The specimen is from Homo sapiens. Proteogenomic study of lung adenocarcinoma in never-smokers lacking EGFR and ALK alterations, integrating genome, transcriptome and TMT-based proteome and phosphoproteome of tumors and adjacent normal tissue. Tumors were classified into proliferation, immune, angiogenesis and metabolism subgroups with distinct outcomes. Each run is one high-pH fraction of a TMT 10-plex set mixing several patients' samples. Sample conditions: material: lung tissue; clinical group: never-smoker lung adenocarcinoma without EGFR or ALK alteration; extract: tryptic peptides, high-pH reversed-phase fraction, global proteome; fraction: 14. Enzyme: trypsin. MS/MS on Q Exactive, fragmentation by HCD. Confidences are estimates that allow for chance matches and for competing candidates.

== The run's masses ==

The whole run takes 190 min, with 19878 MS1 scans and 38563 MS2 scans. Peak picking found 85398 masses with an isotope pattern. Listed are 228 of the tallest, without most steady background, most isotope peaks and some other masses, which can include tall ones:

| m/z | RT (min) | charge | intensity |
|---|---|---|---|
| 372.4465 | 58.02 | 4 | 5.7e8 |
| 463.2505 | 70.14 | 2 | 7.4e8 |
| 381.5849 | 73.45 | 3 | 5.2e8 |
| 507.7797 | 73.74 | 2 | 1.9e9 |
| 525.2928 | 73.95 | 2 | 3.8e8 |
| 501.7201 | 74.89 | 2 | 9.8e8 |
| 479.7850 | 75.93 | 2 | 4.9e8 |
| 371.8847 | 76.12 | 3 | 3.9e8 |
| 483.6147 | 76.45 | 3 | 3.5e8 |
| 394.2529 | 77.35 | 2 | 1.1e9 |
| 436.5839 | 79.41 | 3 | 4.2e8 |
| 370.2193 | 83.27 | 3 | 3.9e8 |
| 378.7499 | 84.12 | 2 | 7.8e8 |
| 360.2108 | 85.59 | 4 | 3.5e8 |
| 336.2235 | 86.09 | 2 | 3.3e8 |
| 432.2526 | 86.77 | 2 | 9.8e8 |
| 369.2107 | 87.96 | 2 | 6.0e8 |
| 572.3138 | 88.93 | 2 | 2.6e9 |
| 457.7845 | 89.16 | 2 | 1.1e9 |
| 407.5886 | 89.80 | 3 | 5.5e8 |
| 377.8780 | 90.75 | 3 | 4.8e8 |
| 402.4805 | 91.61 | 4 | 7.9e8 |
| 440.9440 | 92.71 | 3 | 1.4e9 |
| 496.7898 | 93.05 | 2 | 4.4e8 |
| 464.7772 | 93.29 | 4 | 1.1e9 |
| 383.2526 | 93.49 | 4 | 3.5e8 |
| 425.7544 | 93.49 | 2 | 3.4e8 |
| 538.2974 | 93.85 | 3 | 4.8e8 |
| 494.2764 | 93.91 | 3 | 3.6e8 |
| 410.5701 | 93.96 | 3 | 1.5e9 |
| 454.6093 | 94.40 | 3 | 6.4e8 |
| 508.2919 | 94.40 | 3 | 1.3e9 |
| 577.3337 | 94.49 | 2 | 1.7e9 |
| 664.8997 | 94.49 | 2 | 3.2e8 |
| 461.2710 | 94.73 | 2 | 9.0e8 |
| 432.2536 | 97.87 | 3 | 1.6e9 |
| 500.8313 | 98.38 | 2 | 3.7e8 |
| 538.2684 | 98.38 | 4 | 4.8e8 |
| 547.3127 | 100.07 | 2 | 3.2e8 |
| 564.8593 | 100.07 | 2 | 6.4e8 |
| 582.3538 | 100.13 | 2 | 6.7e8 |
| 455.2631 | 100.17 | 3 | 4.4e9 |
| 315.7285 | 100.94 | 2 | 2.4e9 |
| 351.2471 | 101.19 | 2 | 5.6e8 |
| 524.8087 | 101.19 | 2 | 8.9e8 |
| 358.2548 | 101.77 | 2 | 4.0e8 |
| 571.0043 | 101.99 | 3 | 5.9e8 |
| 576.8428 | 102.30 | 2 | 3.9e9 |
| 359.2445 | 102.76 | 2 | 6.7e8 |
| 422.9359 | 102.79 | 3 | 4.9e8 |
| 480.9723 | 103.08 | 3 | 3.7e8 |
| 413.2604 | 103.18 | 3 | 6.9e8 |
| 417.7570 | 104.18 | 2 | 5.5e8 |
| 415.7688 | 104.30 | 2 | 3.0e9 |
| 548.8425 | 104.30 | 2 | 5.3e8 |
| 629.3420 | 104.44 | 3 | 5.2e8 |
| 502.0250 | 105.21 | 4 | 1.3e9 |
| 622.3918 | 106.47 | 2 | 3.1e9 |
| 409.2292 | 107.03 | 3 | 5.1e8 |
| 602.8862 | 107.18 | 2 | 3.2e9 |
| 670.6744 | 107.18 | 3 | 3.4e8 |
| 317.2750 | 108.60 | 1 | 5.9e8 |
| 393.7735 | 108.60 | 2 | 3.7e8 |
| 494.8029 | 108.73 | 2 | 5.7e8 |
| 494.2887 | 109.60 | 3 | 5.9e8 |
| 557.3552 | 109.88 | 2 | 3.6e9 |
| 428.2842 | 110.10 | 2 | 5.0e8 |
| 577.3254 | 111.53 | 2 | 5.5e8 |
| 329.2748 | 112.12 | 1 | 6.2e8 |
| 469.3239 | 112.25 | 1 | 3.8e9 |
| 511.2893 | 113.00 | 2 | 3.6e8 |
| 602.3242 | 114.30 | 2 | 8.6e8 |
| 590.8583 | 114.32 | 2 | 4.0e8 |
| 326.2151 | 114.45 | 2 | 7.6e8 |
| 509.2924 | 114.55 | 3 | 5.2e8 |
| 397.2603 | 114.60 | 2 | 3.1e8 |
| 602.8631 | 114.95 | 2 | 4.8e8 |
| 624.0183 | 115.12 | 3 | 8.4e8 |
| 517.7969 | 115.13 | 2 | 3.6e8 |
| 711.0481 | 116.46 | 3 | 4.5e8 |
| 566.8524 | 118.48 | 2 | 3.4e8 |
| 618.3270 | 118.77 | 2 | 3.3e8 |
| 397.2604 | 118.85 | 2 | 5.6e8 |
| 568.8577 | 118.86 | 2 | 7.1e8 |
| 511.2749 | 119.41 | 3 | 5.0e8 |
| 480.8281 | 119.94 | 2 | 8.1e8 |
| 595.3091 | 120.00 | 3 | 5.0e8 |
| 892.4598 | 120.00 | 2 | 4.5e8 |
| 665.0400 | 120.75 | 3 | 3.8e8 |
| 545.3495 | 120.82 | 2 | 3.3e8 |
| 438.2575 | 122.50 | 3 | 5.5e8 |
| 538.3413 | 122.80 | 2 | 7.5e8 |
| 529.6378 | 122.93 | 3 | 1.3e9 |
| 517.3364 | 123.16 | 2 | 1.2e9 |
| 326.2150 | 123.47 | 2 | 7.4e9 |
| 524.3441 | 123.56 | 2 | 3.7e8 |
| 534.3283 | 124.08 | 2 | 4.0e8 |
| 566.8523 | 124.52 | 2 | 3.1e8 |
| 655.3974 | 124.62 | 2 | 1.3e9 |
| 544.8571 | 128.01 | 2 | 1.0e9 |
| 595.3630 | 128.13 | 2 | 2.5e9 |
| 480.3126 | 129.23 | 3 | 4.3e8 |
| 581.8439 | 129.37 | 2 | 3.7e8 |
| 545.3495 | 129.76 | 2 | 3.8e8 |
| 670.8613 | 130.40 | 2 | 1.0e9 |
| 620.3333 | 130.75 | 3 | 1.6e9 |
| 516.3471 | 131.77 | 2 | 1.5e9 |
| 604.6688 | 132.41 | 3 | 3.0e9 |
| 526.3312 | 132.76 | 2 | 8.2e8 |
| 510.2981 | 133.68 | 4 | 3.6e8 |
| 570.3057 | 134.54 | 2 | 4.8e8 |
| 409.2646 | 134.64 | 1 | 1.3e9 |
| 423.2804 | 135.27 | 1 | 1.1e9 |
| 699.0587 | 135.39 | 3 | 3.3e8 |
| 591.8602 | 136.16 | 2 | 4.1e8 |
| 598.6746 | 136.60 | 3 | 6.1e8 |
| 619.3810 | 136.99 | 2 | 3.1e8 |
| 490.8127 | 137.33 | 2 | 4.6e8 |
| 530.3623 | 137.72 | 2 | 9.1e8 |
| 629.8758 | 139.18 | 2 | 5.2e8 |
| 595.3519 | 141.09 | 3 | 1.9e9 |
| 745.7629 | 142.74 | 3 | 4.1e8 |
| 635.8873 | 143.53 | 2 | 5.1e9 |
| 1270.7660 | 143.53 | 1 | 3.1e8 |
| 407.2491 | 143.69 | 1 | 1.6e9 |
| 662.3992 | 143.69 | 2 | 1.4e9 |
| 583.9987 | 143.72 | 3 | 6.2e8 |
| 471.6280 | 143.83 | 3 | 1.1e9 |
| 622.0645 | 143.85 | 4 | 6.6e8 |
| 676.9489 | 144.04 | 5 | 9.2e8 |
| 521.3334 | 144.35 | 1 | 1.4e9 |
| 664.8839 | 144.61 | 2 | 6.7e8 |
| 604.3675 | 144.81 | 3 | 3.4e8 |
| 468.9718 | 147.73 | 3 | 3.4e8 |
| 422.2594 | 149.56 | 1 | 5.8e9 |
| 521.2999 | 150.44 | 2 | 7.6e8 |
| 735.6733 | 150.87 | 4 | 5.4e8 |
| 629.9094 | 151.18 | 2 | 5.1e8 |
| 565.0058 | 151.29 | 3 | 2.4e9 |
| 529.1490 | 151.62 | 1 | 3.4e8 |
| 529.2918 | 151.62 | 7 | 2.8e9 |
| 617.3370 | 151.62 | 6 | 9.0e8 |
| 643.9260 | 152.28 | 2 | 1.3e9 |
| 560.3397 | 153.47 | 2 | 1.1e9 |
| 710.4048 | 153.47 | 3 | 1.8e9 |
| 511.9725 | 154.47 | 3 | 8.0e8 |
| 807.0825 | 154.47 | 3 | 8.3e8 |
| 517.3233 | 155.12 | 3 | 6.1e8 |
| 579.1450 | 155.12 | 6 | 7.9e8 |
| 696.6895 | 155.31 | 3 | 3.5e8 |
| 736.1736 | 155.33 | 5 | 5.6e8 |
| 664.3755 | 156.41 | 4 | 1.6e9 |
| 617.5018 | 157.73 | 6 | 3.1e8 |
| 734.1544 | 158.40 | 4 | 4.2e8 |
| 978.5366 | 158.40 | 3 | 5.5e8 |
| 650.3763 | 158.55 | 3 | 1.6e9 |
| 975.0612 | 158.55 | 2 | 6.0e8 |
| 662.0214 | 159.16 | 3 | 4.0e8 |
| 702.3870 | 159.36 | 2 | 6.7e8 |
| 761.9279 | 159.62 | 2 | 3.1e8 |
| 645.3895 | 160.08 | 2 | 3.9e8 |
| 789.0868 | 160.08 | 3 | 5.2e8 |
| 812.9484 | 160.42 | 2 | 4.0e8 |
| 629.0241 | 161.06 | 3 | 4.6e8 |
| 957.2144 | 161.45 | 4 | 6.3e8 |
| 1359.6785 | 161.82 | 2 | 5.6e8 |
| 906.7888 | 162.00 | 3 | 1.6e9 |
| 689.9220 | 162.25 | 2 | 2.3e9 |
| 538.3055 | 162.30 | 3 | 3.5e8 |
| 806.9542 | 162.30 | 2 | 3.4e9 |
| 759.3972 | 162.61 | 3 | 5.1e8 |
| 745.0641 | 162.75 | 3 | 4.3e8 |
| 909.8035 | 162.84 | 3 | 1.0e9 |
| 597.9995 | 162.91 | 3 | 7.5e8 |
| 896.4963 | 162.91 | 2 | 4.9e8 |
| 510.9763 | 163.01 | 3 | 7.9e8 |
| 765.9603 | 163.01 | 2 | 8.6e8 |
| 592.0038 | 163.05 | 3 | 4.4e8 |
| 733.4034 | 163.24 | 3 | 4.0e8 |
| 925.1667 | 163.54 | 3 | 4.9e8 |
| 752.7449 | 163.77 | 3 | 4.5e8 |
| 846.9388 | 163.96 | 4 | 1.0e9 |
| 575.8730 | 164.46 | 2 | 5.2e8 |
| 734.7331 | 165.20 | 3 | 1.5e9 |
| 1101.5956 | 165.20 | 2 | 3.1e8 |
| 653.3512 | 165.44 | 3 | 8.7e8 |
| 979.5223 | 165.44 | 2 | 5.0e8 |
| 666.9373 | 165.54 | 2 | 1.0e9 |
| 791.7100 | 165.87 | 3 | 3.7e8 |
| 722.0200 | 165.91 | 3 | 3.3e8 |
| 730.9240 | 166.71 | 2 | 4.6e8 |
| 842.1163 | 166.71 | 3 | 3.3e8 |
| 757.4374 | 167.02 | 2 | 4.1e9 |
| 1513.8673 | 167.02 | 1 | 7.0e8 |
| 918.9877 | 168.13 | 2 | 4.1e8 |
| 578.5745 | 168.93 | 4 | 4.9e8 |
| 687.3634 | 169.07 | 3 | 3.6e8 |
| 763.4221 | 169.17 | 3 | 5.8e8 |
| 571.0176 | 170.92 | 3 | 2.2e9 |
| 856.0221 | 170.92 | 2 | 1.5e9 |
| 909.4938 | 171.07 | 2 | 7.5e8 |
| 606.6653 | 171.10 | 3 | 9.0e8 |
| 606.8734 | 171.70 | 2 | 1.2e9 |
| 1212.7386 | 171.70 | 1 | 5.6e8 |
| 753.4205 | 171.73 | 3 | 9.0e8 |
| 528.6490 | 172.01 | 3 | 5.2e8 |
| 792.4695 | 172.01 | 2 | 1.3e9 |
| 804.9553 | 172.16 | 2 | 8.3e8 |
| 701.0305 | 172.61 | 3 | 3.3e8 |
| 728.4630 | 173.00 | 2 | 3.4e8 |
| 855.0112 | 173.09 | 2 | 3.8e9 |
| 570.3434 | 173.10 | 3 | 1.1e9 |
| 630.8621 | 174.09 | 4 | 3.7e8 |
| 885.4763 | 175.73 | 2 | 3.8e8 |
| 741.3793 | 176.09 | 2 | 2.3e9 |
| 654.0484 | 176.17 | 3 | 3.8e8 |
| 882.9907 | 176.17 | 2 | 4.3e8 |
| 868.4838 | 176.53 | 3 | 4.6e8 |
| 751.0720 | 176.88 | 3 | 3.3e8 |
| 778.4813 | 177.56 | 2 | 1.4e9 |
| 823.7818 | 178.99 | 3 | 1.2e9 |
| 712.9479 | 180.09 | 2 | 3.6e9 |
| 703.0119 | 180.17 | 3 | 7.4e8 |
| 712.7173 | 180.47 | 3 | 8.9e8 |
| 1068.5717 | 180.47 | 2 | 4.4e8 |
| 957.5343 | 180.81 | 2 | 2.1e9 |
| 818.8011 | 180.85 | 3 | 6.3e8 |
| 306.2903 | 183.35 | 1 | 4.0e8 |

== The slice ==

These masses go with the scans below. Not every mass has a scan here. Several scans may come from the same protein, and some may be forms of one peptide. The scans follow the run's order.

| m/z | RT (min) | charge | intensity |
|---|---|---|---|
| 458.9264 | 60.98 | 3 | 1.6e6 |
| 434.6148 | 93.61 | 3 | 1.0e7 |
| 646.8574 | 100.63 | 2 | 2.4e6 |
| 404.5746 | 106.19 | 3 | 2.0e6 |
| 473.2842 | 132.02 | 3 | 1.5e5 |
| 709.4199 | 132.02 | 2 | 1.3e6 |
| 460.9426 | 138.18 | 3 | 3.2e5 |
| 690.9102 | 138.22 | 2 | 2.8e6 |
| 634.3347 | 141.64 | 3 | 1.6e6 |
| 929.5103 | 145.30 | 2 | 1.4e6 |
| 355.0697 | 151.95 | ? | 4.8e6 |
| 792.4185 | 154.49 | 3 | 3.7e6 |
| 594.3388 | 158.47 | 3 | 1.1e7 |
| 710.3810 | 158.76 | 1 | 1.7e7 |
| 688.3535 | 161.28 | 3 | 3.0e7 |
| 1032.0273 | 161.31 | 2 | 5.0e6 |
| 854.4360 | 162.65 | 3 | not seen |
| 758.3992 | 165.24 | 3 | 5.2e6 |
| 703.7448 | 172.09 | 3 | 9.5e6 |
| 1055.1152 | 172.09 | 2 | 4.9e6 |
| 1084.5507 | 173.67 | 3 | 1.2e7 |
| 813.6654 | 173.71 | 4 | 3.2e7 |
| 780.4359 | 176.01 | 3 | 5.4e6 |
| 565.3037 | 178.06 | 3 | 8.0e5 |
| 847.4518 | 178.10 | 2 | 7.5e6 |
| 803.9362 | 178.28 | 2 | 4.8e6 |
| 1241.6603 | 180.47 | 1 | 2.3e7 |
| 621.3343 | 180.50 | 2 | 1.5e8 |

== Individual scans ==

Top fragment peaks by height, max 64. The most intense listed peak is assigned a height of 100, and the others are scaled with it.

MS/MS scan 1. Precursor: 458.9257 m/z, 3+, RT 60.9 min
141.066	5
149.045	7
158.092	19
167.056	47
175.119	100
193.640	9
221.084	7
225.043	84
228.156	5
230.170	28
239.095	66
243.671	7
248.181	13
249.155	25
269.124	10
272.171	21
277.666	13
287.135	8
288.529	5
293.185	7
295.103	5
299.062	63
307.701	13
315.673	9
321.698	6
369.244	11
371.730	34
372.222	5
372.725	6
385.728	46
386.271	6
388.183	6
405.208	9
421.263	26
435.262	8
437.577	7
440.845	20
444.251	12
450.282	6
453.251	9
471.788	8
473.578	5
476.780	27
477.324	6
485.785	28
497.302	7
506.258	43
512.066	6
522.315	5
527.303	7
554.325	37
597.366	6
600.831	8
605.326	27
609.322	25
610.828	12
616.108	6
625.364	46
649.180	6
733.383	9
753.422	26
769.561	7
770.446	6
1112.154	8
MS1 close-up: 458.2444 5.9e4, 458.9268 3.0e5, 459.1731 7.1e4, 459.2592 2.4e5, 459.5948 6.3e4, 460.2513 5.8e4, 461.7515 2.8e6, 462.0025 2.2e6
Identified fragments:
158.092 y1-NH3
175.119 y1
193.640 b1++
230.170 whole tag
249.155 b2-NH3++
277.666 b3-NH3++
287.135 y2-NH3
321.698 b4++
385.728 b5++
386.271 b1
388.183 y3-NH3
405.208 y3
435.262 b6++
453.251 precursor-NH3+++
476.780 b7-H2O++
485.785 b7++
497.302 b2-NH3
506.258 y4
527.303 b8-H2O++
554.325 b3-NH3
600.831 b9++
605.326 y5
625.364 b4-NH3
733.383 y6
753.422 b5-NH3
770.446 b5
Candidate peptides: {"[TMT6plex]-RQGAQVTTER": "very high, 99%"}
Protein: Sialic acid-binding Ig-like lectin 5 (SIGLEC5, O15389) (or a close relative)

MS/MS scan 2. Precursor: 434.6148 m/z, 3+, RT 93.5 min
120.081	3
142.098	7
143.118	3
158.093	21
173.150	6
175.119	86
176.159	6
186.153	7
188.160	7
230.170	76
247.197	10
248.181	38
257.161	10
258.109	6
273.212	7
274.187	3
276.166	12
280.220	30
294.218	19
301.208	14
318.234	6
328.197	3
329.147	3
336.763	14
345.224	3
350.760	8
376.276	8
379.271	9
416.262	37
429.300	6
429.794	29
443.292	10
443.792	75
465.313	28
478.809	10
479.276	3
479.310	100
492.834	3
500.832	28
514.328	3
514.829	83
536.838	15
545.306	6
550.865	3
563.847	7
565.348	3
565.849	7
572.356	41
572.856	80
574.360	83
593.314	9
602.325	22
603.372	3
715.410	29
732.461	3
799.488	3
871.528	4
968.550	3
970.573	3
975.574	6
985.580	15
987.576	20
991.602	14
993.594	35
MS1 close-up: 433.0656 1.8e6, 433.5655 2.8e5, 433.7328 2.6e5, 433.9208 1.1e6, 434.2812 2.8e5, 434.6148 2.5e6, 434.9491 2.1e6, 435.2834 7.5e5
Identified fragments:
158.093 y1-NH3
175.119 y1
230.170 whole tag
257.161 y2-NH3
258.109 internal GEA
274.187 y2
294.218 b1++
328.197 y3-NH3
329.147 internal GEAA
345.224 y3
350.760 b2++
379.271 b3++
416.262 y4
443.792 b4++
479.310 b5++
514.829 b6++
545.306 y5
602.325 y6
715.410 y7
Candidate peptides: {"[TMT6plex]-K[TMT6plex]LGEAAVR": "very high, 99%"}
Protein: Methylcrotonoyl-CoA carboxylase subunit alpha, mitochondrial (MCCC1, Q96RQ3)

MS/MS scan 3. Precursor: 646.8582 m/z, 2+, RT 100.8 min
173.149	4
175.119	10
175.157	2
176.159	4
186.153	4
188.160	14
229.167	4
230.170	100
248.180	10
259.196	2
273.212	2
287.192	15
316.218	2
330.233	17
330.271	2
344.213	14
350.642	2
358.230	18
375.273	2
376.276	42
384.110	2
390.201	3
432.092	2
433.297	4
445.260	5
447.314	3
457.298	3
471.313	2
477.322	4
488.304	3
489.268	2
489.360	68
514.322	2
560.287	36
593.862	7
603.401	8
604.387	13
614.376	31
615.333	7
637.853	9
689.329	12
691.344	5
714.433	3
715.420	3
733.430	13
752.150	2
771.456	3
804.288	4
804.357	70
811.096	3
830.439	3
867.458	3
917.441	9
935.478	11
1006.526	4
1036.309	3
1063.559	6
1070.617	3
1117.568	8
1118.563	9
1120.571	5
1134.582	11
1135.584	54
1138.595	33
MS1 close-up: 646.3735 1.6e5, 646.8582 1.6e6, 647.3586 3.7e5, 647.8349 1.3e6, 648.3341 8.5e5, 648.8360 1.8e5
Identified fragments:
230.170 whole tag
259.196 a1
287.192 b1
330.233 a2
358.230 b2
376.276 y1
445.260 b3
489.360 y2
560.287 b4
604.387 y3
637.853 precursor-H2O++
689.329 b5
715.420 y4-H2O
733.430 y4
804.357 b6
830.439 y5-H2O
917.441 b7
1006.526 y7
Candidate peptides: {"[TMT6plex]-GASDEDIK[TMT6plex]": "moderate, 80%", "[TMT6plex]-GASDEDLK[TMT6plex]": "very low, 20%"}
The I/L forms fit the peaks equally well.
Protein: DnaJ homolog subfamily B member 12 (DNAJB12, Q9NXW2) (or a close relative)

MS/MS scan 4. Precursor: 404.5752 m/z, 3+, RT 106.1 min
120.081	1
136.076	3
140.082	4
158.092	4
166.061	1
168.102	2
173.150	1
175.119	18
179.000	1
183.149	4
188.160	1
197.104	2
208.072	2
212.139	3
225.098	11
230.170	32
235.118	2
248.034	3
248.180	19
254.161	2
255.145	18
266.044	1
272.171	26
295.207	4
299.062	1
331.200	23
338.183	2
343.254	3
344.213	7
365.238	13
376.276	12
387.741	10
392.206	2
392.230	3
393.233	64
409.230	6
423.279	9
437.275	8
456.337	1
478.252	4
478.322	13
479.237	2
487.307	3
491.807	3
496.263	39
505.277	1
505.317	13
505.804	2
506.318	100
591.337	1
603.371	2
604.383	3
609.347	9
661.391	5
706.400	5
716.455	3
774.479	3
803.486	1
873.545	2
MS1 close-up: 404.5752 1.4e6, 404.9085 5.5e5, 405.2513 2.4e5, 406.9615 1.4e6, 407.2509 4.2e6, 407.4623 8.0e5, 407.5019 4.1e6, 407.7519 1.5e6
Identified fragments:
136.076 imm Y
158.092 y1-NH3
175.119 y1
197.104 internal SH-CO
225.098 internal SH
230.170 whole tag
235.118 internal HP
254.161 y2-H2O
255.145 y2-NH3
272.171 y2
338.183 internal ISH
365.238 a1
392.206 y3-NH3
393.233 b1
409.230 y3
478.252 y4-H2O
478.322 a2
479.237 y4-NH3
496.263 y4
506.318 b2
591.337 y5-H2O
603.371 b3
609.347 y5
706.400 y6
716.455 b4
803.486 b5
Candidate peptides: {"[TMT6plex]-YLPISHPR": "very high, 99%"}
Protein: Protein RRP5 homolog (PDCD11, Q14690)

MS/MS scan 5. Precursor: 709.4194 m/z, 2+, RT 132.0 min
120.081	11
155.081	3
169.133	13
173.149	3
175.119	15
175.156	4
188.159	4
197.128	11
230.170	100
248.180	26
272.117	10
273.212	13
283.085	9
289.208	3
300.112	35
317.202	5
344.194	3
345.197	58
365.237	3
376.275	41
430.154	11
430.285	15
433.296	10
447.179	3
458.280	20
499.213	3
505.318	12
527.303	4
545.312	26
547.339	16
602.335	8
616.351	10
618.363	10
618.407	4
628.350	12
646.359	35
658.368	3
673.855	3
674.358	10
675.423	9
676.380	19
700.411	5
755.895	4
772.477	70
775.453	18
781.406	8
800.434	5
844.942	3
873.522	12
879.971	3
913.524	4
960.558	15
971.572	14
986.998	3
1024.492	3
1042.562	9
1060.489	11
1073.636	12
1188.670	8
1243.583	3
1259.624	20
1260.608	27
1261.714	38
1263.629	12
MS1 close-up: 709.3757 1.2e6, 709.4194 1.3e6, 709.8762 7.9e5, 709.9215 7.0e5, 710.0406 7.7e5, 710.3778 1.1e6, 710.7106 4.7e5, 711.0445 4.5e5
Identified fragments:
155.081 internal PG
230.170 whole tag
317.202 a1
345.197 b1
376.275 y1
430.285 a2
458.280 b2
505.318 y2
527.303 b3-H2O
545.312 b3
618.363 a4
618.407 y3
628.350 b4-H2O
646.359 b4
675.423 y4
700.411 precursor-H2O++
772.477 y5
800.434 b6
873.522 y6
913.524 b7
960.558 y7
1042.562 b8
1073.636 y8
Candidate peptides: {"[TMT6plex]-DLSTPGLEK[TMT6plex]": "very high, 99%"}
Protein: Microtubule-associated protein 1B (MAP1B, P46821)

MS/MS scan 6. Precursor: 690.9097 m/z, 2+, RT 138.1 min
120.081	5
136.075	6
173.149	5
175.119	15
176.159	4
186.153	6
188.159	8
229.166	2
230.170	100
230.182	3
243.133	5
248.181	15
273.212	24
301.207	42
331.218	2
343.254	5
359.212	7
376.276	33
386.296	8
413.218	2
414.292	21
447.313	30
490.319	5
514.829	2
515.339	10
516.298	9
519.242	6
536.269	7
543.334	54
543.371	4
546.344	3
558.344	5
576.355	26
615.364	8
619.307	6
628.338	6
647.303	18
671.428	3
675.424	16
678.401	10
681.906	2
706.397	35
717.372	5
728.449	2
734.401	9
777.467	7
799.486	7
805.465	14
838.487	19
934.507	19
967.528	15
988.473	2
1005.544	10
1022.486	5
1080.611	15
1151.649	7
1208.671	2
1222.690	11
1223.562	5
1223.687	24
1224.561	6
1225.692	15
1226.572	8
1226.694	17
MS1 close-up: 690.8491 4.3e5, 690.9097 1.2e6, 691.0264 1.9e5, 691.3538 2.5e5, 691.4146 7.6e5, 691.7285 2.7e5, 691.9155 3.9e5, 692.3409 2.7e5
Identified fragments:
136.075 imm Y
230.170 whole tag
243.133 internal LE
273.212 a1
301.207 b1
376.276 y1
386.296 a2
414.292 b2
447.313 y2
515.339 a3
543.334 b3
558.344 y3-H2O
576.355 y3
675.424 y4
678.401 a4
681.906 precursor-H2O++
706.397 b4
777.467 a5
805.465 b5
838.487 y5
934.507 b6
967.528 y6
1005.544 b7
1080.611 y7
Candidate peptides: {"[TMT6plex]-ALEYVEAK[TMT6plex]": "very high, 99%"}
Protein: Protein RRP5 homolog (PDCD11, Q14690)
Probable co-eluting peptide: [TMT6plex]-EC[Carbamidomethyl]QPPFAFR, 2+, precursor 690.85. Ions: y1 175.119, b2 519.242, b3 647.303, y6 734.401, b6 988.473, y8 1022.486

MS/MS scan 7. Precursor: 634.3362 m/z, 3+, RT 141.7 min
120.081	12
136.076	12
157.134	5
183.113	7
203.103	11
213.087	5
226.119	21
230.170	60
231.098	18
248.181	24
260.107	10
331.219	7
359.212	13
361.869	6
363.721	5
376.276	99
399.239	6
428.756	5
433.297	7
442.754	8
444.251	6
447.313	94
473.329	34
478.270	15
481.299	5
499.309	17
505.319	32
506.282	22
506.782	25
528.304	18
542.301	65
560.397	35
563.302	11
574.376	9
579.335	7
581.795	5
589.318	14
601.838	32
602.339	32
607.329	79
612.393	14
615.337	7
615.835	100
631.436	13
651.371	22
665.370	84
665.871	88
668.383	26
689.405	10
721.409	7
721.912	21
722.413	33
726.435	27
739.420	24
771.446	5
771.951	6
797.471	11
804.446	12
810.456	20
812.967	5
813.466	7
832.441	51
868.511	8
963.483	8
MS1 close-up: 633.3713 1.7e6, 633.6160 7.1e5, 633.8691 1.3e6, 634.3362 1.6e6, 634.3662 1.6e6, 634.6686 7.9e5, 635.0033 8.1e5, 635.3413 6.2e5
Identified fragments:
120.081 imm F
136.076 imm Y
230.170 whole tag
331.219 a1
359.212 b1
376.276 y1
505.319 y2
506.282 b2
579.335 a3
589.318 b3-H2O
607.329 b3
668.383 y3
721.409 y4-H2O
739.420 y4
804.446 a5
810.456 y5
832.441 b5
963.483 b6
Candidate peptides: {"[TMT6plex]-EFTPQMQAAYQ[Deamidated]K[TMT6plex]": "very high, 99%"}
Protein: Hemoglobin subunit delta (HBD, P02042) (or a close relative)

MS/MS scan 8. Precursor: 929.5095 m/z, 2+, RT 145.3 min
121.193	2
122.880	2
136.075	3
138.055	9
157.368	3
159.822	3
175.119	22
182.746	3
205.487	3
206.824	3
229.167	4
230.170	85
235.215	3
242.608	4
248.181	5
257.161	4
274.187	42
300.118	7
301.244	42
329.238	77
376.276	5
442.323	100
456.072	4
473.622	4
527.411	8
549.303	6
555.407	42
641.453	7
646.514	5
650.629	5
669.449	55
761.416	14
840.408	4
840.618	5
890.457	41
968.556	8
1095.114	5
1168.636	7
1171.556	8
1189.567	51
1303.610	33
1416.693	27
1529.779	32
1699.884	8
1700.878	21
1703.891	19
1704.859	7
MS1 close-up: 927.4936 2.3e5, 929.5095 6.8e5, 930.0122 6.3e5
Identified fragments:
175.119 y1
230.170 whole tag
257.161 y2-NH3
274.187 y2
300.118 internal PSD
301.244 a1
329.238 b1
442.323 b2
527.411 a3
555.407 b3
641.453 a4
669.449 b4
761.416 y7
890.457 y8
968.556 b7
1168.636 b9
1171.556 y11-H2O
1189.567 y11
1303.610 y12
1416.693 y13
1529.779 y14
Candidate peptides: {"[TMT6plex]-VLINPSDEAVSTEVR": "very high, 99%"}
Protein: Microtubule-associated protein 1B (MAP1B, P46821)

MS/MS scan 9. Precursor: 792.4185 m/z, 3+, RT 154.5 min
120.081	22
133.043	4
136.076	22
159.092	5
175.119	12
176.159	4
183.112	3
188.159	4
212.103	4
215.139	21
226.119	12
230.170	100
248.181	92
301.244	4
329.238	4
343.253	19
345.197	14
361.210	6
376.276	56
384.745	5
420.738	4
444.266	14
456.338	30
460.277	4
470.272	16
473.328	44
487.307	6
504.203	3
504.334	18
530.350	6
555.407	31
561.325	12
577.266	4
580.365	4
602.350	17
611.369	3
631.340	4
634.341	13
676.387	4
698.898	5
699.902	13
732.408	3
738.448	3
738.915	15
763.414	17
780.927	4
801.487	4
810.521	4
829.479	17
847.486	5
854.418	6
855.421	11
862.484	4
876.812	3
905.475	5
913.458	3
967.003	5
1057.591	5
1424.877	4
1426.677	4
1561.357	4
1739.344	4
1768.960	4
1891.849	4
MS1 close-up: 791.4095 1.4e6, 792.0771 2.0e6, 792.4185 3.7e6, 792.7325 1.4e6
Identified fragments: none made
Candidate peptides: unidentified

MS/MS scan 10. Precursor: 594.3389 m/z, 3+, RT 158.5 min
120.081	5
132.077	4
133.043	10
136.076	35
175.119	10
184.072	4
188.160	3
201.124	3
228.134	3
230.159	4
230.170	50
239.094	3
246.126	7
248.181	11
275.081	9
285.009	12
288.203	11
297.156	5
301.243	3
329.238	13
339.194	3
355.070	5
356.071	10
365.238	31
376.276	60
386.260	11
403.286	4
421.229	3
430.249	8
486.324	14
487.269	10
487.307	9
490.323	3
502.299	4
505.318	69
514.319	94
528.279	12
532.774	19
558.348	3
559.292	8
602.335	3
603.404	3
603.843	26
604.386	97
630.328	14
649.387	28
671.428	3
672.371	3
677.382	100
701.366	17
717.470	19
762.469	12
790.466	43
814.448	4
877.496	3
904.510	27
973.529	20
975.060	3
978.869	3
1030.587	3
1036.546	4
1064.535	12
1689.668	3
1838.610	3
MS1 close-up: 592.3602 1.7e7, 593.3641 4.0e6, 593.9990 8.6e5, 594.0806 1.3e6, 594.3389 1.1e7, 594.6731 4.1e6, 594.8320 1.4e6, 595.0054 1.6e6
Identified fragments:
133.043 imm C(cam)
136.076 imm Y
228.134 internal LN
230.170 whole tag
275.081 internal NC[Carbamidomethyl]
301.243 a1
329.238 b1
376.276 y1
386.260 b2
430.249 y5-H2O++
486.324 a3
487.269 y6-H2O++
487.307 y2-H2O
505.318 y2
514.319 b3
604.386 y3
649.387 a4
677.382 b4
717.470 y4
762.469 a5
790.466 b5
877.496 y5
904.510 b6
973.529 y6-H2O
1036.546 a7
1064.535 b7
Candidate peptides: {"[TMT6plex]-VGQYLNC[Carbamidomethyl]IVEK[TMT6plex]": "very high, 99%"}
Protein: Protein RRP5 homolog (PDCD11, Q14690)

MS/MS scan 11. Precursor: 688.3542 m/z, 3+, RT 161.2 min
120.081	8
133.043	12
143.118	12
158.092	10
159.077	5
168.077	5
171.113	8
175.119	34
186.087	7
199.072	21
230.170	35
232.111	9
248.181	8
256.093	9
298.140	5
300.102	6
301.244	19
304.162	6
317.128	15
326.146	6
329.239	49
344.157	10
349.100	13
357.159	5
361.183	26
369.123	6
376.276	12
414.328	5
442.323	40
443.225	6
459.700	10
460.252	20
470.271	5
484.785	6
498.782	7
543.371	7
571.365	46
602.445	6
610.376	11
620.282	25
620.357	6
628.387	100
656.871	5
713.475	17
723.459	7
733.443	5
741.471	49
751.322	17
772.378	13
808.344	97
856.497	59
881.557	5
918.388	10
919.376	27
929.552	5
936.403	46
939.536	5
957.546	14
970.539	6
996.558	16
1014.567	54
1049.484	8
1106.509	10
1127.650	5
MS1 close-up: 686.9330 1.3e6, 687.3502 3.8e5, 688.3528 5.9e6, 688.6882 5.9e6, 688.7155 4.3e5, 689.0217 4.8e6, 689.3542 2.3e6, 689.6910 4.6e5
Identified fragments:
133.043 imm C(cam)
143.118 internal GL-CO
158.092 y1-NH3
159.077 internal TG
171.113 internal GL
175.119 y1
186.087 internal QG
230.170 whole tag
301.244 a1
304.162 y2
317.128 internal QGM
329.239 b1
344.157 y3-NH3
349.100 internal GMC[Carbamidomethyl]
361.183 y3
414.328 a2
442.323 b2
443.225 y4-NH3
459.700 y8-H2O++
460.252 y4
543.371 a3
571.365 b3
610.376 b4-H2O
620.282 y5
628.387 b4
713.475 a5
723.459 b5-H2O
741.471 b5
751.322 y6
808.344 y7
856.497 b6
918.388 y8-H2O
919.376 y8-NH3
929.552 a7
936.403 y8
939.536 b7-H2O
957.546 b7
996.558 b8-H2O
1014.567 b8
1049.484 y9
1106.509 y10
1127.650 b9
Candidate peptides: {"[TMT6plex]-VIEGLDTGLQGMC[Carbamidomethyl]VGER": "very high, 99%"}
Protein: Peptidyl-prolyl cis-trans isomerase FKBP10 (FKBP10, Q96AY3)

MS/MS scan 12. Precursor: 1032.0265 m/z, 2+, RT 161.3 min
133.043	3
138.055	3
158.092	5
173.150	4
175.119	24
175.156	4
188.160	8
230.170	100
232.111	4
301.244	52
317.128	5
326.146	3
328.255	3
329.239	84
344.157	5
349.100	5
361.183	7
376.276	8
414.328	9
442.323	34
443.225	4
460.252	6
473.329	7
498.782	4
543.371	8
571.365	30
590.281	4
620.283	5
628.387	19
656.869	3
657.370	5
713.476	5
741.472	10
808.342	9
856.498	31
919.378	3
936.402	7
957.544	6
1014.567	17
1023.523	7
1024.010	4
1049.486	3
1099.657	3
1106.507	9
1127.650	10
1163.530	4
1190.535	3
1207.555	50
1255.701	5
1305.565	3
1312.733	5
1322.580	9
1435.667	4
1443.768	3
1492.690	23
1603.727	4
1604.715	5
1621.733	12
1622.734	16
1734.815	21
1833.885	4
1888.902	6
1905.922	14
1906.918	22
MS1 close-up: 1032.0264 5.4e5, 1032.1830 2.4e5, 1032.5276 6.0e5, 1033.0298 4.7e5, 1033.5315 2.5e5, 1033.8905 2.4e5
The same neutral mass as scan 11, in a different charge state and at about the same time. Recurring here: scan 11's y1, y3, y4, y5, y7, y8, y9 and y10.
Identified fragments:
133.043 imm C(cam)
158.092 y1-NH3
175.119 y1
230.170 whole tag
301.244 a1
317.128 internal QGM
329.239 b1
344.157 y3-NH3
349.100 internal GMC[Carbamidomethyl]
361.183 y3
414.328 a2
442.323 b2
443.225 y4-NH3
460.252 y4
543.371 a3
571.365 b3
620.283 y5
628.387 b4
713.476 a5
741.472 b5
808.342 y7
856.498 b6
919.378 y8-NH3
936.402 y8
957.544 b7
1014.567 b8
1049.486 y9
1099.657 a9
1106.507 y10
1127.650 b9
1190.535 y11-NH3
1207.555 y11
1255.701 b10
1305.565 y12-NH3
1312.733 b11
1322.580 y12
1435.667 y13
1443.768 b12
1492.690 y14
1603.727 y15-H2O
1604.715 y15-NH3
1621.733 y15
1622.734 y15 13C
1734.815 y16
Candidate peptides: {"[TMT6plex]-VIEGLDTGLQGMC[Carbamidomethyl]VGER": "very high, 99%"}
Protein: Peptidyl-prolyl cis-trans isomerase FKBP10 (FKBP10, Q96AY3)

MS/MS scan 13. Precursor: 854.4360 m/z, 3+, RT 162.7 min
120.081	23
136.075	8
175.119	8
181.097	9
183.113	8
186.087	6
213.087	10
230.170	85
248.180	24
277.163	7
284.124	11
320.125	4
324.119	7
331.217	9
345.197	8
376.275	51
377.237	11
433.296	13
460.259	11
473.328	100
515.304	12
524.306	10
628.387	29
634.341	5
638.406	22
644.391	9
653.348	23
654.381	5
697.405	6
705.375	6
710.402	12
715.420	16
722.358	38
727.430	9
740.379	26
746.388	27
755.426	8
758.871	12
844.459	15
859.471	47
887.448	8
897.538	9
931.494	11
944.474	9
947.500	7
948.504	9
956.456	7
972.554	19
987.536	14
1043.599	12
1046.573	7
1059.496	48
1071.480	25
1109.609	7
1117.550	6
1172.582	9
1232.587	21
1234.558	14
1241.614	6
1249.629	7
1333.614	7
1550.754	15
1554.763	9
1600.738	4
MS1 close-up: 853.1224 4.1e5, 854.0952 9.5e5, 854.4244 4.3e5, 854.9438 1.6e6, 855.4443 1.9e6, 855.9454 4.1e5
Identified fragments: none made
Candidate peptides: unidentified

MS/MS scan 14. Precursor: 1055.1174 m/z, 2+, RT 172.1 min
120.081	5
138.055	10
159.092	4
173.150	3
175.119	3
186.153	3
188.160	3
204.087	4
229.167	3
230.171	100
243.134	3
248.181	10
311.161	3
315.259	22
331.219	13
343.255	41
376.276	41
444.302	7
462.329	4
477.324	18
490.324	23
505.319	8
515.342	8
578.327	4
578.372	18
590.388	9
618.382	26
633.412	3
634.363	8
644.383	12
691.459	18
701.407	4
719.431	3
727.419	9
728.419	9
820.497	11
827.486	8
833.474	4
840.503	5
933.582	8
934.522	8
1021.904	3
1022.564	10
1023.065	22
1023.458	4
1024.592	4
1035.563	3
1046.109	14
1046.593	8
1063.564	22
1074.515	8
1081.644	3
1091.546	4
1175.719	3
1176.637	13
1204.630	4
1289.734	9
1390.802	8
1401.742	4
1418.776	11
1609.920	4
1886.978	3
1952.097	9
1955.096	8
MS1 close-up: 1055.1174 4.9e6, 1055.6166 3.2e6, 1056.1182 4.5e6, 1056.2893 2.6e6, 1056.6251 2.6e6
Identified fragments:
120.081 imm F
230.171 whole tag
243.134 internal EL
315.259 a1
343.255 b1
376.276 y1
462.329 a2
477.324 y2
490.324 b2
578.372 y3
590.388 a3
618.382 b3
691.459 y4
719.431 b4
820.497 y5
833.474 b5
933.582 y6
934.522 b6
1035.563 a7
1046.109 precursor-H2O++
1046.593 precursor-NH3++
1063.564 b7
1175.719 y8
1289.734 b9
1390.802 y10
1401.742 b10-NH3
1418.776 b10
Candidate peptides: {"[TMT6plex]-LFQTNTELLELTTK[TMT6plex]": "very high, 99%"}
Protein: Phospholipid-transporting ATPase IG (ATP11C, Q8NB49)

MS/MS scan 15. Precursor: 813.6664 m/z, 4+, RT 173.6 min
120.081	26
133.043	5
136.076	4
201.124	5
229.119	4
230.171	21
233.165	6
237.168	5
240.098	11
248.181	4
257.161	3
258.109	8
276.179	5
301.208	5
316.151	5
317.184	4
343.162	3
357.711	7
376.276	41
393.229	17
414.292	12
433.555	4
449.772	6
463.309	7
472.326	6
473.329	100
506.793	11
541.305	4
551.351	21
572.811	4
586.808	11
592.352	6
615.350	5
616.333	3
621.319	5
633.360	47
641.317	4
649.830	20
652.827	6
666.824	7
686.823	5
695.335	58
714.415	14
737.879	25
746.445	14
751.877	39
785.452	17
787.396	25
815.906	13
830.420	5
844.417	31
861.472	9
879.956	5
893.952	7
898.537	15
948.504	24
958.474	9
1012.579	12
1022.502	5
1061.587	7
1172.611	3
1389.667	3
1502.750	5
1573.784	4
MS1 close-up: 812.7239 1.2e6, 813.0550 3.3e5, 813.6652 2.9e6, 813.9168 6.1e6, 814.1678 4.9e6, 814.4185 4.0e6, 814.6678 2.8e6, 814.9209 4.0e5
Identified fragments:
120.081 imm F
133.043 imm C(cam)
136.076 imm Y
201.124 internal IS
229.119 internal VE
230.171 whole tag
237.168 y2++
240.098 internal EQ-H2O
258.109 internal EQ
276.179 b3++
301.208 b1
316.151 internal ISD
317.184 y3++
343.162 internal GGVE
357.711 b4++
376.276 y1
393.229 b5++
414.292 b2
449.772 b6++
473.329 y2
506.793 b7++
551.351 b3
586.808 b8++
615.350 y3-H2O
616.333 y3-NH3
633.360 y3
666.824 b9++
686.823 b10-NH3++
695.335 b10++
714.415 b4
746.445 y4
751.877 b11++
785.452 b5
787.396 b12++
815.906 b13++
844.417 b14++
861.472 y5
893.952 b15++
898.537 b6
948.504 y6
958.474 b16++
1012.579 b7
1022.502 b17++
1061.587 y7
1172.611 b8
1389.667 b10
1502.750 b11
1573.784 b12
Candidate peptides: {"[TMT6plex]-AIHYALNC[Carbamidomethyl]C[Carbamidomethyl]GLAGGVEQFISDIC[Carbamidomethyl]PK[TMT6plex]": "very high, 99%"}
Protein: CD9 antigen (CD9, P21926)

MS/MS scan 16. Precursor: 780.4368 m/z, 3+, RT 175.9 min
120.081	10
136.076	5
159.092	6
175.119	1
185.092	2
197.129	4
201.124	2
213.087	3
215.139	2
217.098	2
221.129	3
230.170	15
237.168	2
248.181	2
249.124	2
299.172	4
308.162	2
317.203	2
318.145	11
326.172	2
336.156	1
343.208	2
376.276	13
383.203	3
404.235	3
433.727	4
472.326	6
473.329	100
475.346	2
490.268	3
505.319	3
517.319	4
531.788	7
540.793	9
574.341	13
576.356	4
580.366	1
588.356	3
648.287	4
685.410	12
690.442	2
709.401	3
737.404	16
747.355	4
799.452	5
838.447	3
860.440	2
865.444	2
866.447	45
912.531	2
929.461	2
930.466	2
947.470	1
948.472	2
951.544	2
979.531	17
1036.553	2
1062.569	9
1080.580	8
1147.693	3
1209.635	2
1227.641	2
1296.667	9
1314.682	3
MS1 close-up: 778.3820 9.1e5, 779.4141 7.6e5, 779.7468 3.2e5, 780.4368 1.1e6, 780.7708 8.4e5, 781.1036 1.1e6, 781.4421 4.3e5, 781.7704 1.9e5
Identified fragments:
120.081 imm F
136.076 imm Y
185.092 internal PD-CO
197.129 internal IT-H2O
201.124 internal SL
213.087 internal PD
215.139 internal IT
221.129 internal TF-CO
230.170 whole tag
237.168 y2++
249.124 internal TF
317.203 b1
318.145 internal TFS-H2O
336.156 internal TFS
343.208 y4++
376.276 y1
404.235 b2
473.329 y2
517.319 b3
574.341 b4
588.356 y3
685.410 y4
737.404 b5
799.452 y5
838.447 a6
866.447 b6
912.531 y6
979.531 b7
1062.569 b8-H2O
1080.580 b8
1209.635 b9-H2O
1227.641 b9
1296.667 b10-H2O
1314.682 b10
Candidate peptides: {"[TMT6plex]-SSLGYEITFSLLNPDPK[TMT6plex]": "very high, 99%"}
Protein: GPI-anchor transamidase component PIGS (PIGS, Q96S52)

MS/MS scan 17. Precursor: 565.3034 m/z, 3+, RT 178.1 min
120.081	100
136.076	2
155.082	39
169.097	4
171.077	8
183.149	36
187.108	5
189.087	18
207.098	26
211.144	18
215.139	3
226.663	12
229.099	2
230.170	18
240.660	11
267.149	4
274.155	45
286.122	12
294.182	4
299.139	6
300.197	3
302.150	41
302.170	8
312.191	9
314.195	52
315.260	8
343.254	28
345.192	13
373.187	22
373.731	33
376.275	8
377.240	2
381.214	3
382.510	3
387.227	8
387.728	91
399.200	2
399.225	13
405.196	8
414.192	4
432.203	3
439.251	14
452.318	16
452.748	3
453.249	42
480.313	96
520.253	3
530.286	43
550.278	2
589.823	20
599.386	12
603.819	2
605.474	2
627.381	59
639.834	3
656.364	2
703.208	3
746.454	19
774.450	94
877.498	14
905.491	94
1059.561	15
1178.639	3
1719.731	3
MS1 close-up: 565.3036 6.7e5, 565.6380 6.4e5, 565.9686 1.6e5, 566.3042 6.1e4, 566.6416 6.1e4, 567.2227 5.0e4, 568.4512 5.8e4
Identified fragments:
120.081 imm F
155.082 internal PG
169.097 internal AP
183.149 internal PL-CO
189.087 y2-H2O
207.098 y2
211.144 internal PL
215.139 internal LT
229.099 internal MP
230.170 whole tag
240.660 b2++
286.122 internal MPG
294.182 internal PLT-H2O
302.150 internal PGF
302.170 y3-H2O
312.191 internal PLT
314.195 b3++
315.260 a1
343.254 b1
373.187 internal PGFA
387.728 b4++
399.225 y4-H2O
432.203 internal HFF
452.318 a2
453.249 b5++
480.313 b2
530.286 b7++
599.386 a3
603.819 b8++
627.381 b3
746.454 a4
774.450 b4
877.498 a5
905.491 b5
1059.561 b7
Candidate peptides: {"[TMT6plex]-LHFFMPGFAPLTS": "very high, 99%"}
Protein: Tubulin beta-4B chain (TUBB4B, P68371) (or a close relative)

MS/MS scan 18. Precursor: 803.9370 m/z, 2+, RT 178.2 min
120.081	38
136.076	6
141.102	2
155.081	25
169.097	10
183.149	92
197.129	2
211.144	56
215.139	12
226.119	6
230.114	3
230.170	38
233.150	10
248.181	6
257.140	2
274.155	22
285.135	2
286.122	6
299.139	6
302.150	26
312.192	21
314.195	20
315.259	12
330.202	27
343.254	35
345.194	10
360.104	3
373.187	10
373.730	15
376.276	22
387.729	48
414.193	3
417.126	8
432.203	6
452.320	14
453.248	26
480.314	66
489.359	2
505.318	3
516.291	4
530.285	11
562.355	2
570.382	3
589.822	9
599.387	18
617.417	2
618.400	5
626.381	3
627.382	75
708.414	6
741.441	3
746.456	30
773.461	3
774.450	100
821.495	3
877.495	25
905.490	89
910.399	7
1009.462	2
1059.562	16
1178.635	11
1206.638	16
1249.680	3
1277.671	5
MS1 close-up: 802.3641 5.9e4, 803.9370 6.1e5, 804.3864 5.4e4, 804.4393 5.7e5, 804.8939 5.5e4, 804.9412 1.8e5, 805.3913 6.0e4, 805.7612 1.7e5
Compared with scan 17, the neutral mass is about 87.03 Da lighter. Recurring here: that scan's b1, b2, b3, b4, b5, b7 and b7++.
Identified fragments:
120.081 imm F
141.102 internal AP-CO
155.081 internal PG
169.097 internal AP
183.149 internal PL-CO
211.144 internal PL
215.139 y2-H2O
230.170 whole tag
233.150 y2
257.140 internal HF-CO
285.135 internal HF
286.122 internal MPG
302.150 internal PGF
312.192 y3-H2O
315.259 a1
330.202 y3
343.254 b1
373.187 internal PGFA
432.203 internal HFF
452.320 a2
480.314 b2
530.285 b7++
599.387 a3
627.382 b3
746.456 a4
774.450 b4
877.495 a5
905.490 b5
1059.562 b7
1178.635 a8
1206.638 b8
1249.680 a9
1277.671 b9
Candidate peptides: {"[TMT6plex]-LHFFMPGFAPLT": "very high, 99%"}
Protein: Tubulin beta-4B chain (TUBB4B, P68371) (or a close relative)

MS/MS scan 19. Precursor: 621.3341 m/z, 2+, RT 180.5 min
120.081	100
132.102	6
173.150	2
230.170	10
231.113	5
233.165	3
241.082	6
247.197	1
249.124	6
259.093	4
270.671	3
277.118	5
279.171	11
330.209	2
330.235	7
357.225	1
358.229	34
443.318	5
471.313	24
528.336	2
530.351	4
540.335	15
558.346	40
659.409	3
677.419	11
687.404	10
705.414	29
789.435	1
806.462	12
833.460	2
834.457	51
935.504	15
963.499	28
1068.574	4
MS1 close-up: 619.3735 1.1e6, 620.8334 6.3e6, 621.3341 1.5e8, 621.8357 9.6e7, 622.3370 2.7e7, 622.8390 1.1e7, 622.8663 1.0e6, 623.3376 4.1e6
Identified fragments:
120.081 imm F
132.102 y1
230.170 whole tag
241.082 internal EE-H2O
249.124 internal FE-CO
259.093 internal EE
277.118 internal FE
279.171 y2
330.235 a1
358.229 b1
443.318 a2
471.313 b2
530.351 a3
540.335 b3-H2O
558.346 b3
677.419 a4
687.404 b4-H2O
705.414 b4
806.462 a5
834.457 b5
935.504 a6
963.499 b6
Candidate peptides: {"[TMT6plex]-QLSFEEFI": "very high, 99%"}
Protein: Protein S100-A9 (S100A9, P06702)

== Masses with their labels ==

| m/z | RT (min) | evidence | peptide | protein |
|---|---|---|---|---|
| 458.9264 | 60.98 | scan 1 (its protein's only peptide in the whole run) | [TMT6plex]-RQGAQVTTER | SIGLEC5 (or a close relative) (rests on one peptide) |
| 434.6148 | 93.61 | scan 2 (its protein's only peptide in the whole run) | [TMT6plex]-K[TMT6plex]LGEAAVR | MCCC1 (rests on one peptide) |
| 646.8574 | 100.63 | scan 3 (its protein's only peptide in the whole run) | [TMT6plex]-GASDEDIK[TMT6plex] (I or L uncertain) | DNAJB12 (or a close relative) (rests on one peptide) |
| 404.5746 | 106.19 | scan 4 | [TMT6plex]-YLPISHPR | PDCD11 |
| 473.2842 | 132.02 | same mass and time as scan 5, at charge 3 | [TMT6plex]-DLSTPGLEK[TMT6plex] | MAP1B |
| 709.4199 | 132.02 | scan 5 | [TMT6plex]-DLSTPGLEK[TMT6plex] | MAP1B |
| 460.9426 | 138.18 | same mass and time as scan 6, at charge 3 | [TMT6plex]-ALEYVEAK[TMT6plex] | PDCD11 |
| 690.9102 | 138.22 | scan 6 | [TMT6plex]-ALEYVEAK[TMT6plex] | PDCD11 |
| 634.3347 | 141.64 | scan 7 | [TMT6plex]-EFTPQMQAAYQ[Deamidated]K[TMT6plex] | HBD (or a close relative) |
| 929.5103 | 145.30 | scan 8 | [TMT6plex]-VLINPSDEAVSTEVR | MAP1B |
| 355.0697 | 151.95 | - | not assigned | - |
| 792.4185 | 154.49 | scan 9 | not assigned | - |
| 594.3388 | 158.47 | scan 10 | [TMT6plex]-VGQYLNC[Carbamidomethyl]IVEK[TMT6plex] | PDCD11 |
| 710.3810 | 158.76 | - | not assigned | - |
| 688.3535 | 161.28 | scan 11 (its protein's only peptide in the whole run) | [TMT6plex]-VIEGLDTGLQGMC[Carbamidomethyl]VGER | FKBP10 (rests on one peptide) |
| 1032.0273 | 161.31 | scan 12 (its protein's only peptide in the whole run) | [TMT6plex]-VIEGLDTGLQGMC[Carbamidomethyl]VGER | FKBP10 (rests on one peptide) |
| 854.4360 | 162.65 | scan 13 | not assigned | - |
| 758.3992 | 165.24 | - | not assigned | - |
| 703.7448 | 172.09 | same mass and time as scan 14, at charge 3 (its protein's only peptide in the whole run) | [TMT6plex]-LFQTNTELLELTTK[TMT6plex] | ATP11C (rests on one peptide) |
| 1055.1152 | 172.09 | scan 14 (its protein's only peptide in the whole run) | [TMT6plex]-LFQTNTELLELTTK[TMT6plex] | ATP11C (rests on one peptide) |
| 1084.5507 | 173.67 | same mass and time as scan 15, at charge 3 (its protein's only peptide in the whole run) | [TMT6plex]-AIHYALNC[Carbamidomethyl]C[Carbamidomethyl]GLAGGVEQFISDIC[Carbamidomethyl]PK[TMT6plex] | CD9 (rests on one peptide) |
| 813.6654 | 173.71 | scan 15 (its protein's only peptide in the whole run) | [TMT6plex]-AIHYALNC[Carbamidomethyl]C[Carbamidomethyl]GLAGGVEQFISDIC[Carbamidomethyl]PK[TMT6plex] | CD9 (rests on one peptide) |
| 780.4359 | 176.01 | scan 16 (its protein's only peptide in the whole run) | [TMT6plex]-SSLGYEITFSLLNPDPK[TMT6plex] | PIGS (rests on one peptide) |
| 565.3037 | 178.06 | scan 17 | [TMT6plex]-LHFFMPGFAPLTS | TUBB4B (or a close relative) |
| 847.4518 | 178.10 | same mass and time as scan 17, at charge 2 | [TMT6plex]-LHFFMPGFAPLTS | TUBB4B (or a close relative) |
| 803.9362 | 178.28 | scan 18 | [TMT6plex]-LHFFMPGFAPLT | TUBB4B (or a close relative) |
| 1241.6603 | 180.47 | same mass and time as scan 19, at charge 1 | [TMT6plex]-QLSFEEFI | S100A9 |
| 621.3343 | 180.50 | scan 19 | [TMT6plex]-QLSFEEFI | S100A9 |

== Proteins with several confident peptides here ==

- Scans 4, 6 and 10: 3 peptides of Protein RRP5 homolog (PDCD11, Q14690). These scans cover residues 235-245, 1103-1110 and 1858-1865 of its 1871 residues.
- Scans 5 and 8: 2 peptides of Microtubule-associated protein 1B (MAP1B, P46821). These scans cover residues 111-125 and 1850-1858 of its 2468 residues.
- Scans 17 and 18: 2 peptides of Tubulin beta-4B chain (TUBB4B, P68371). These scans cover residues 263-275 of its 445 residues. Each could also come from a close relative.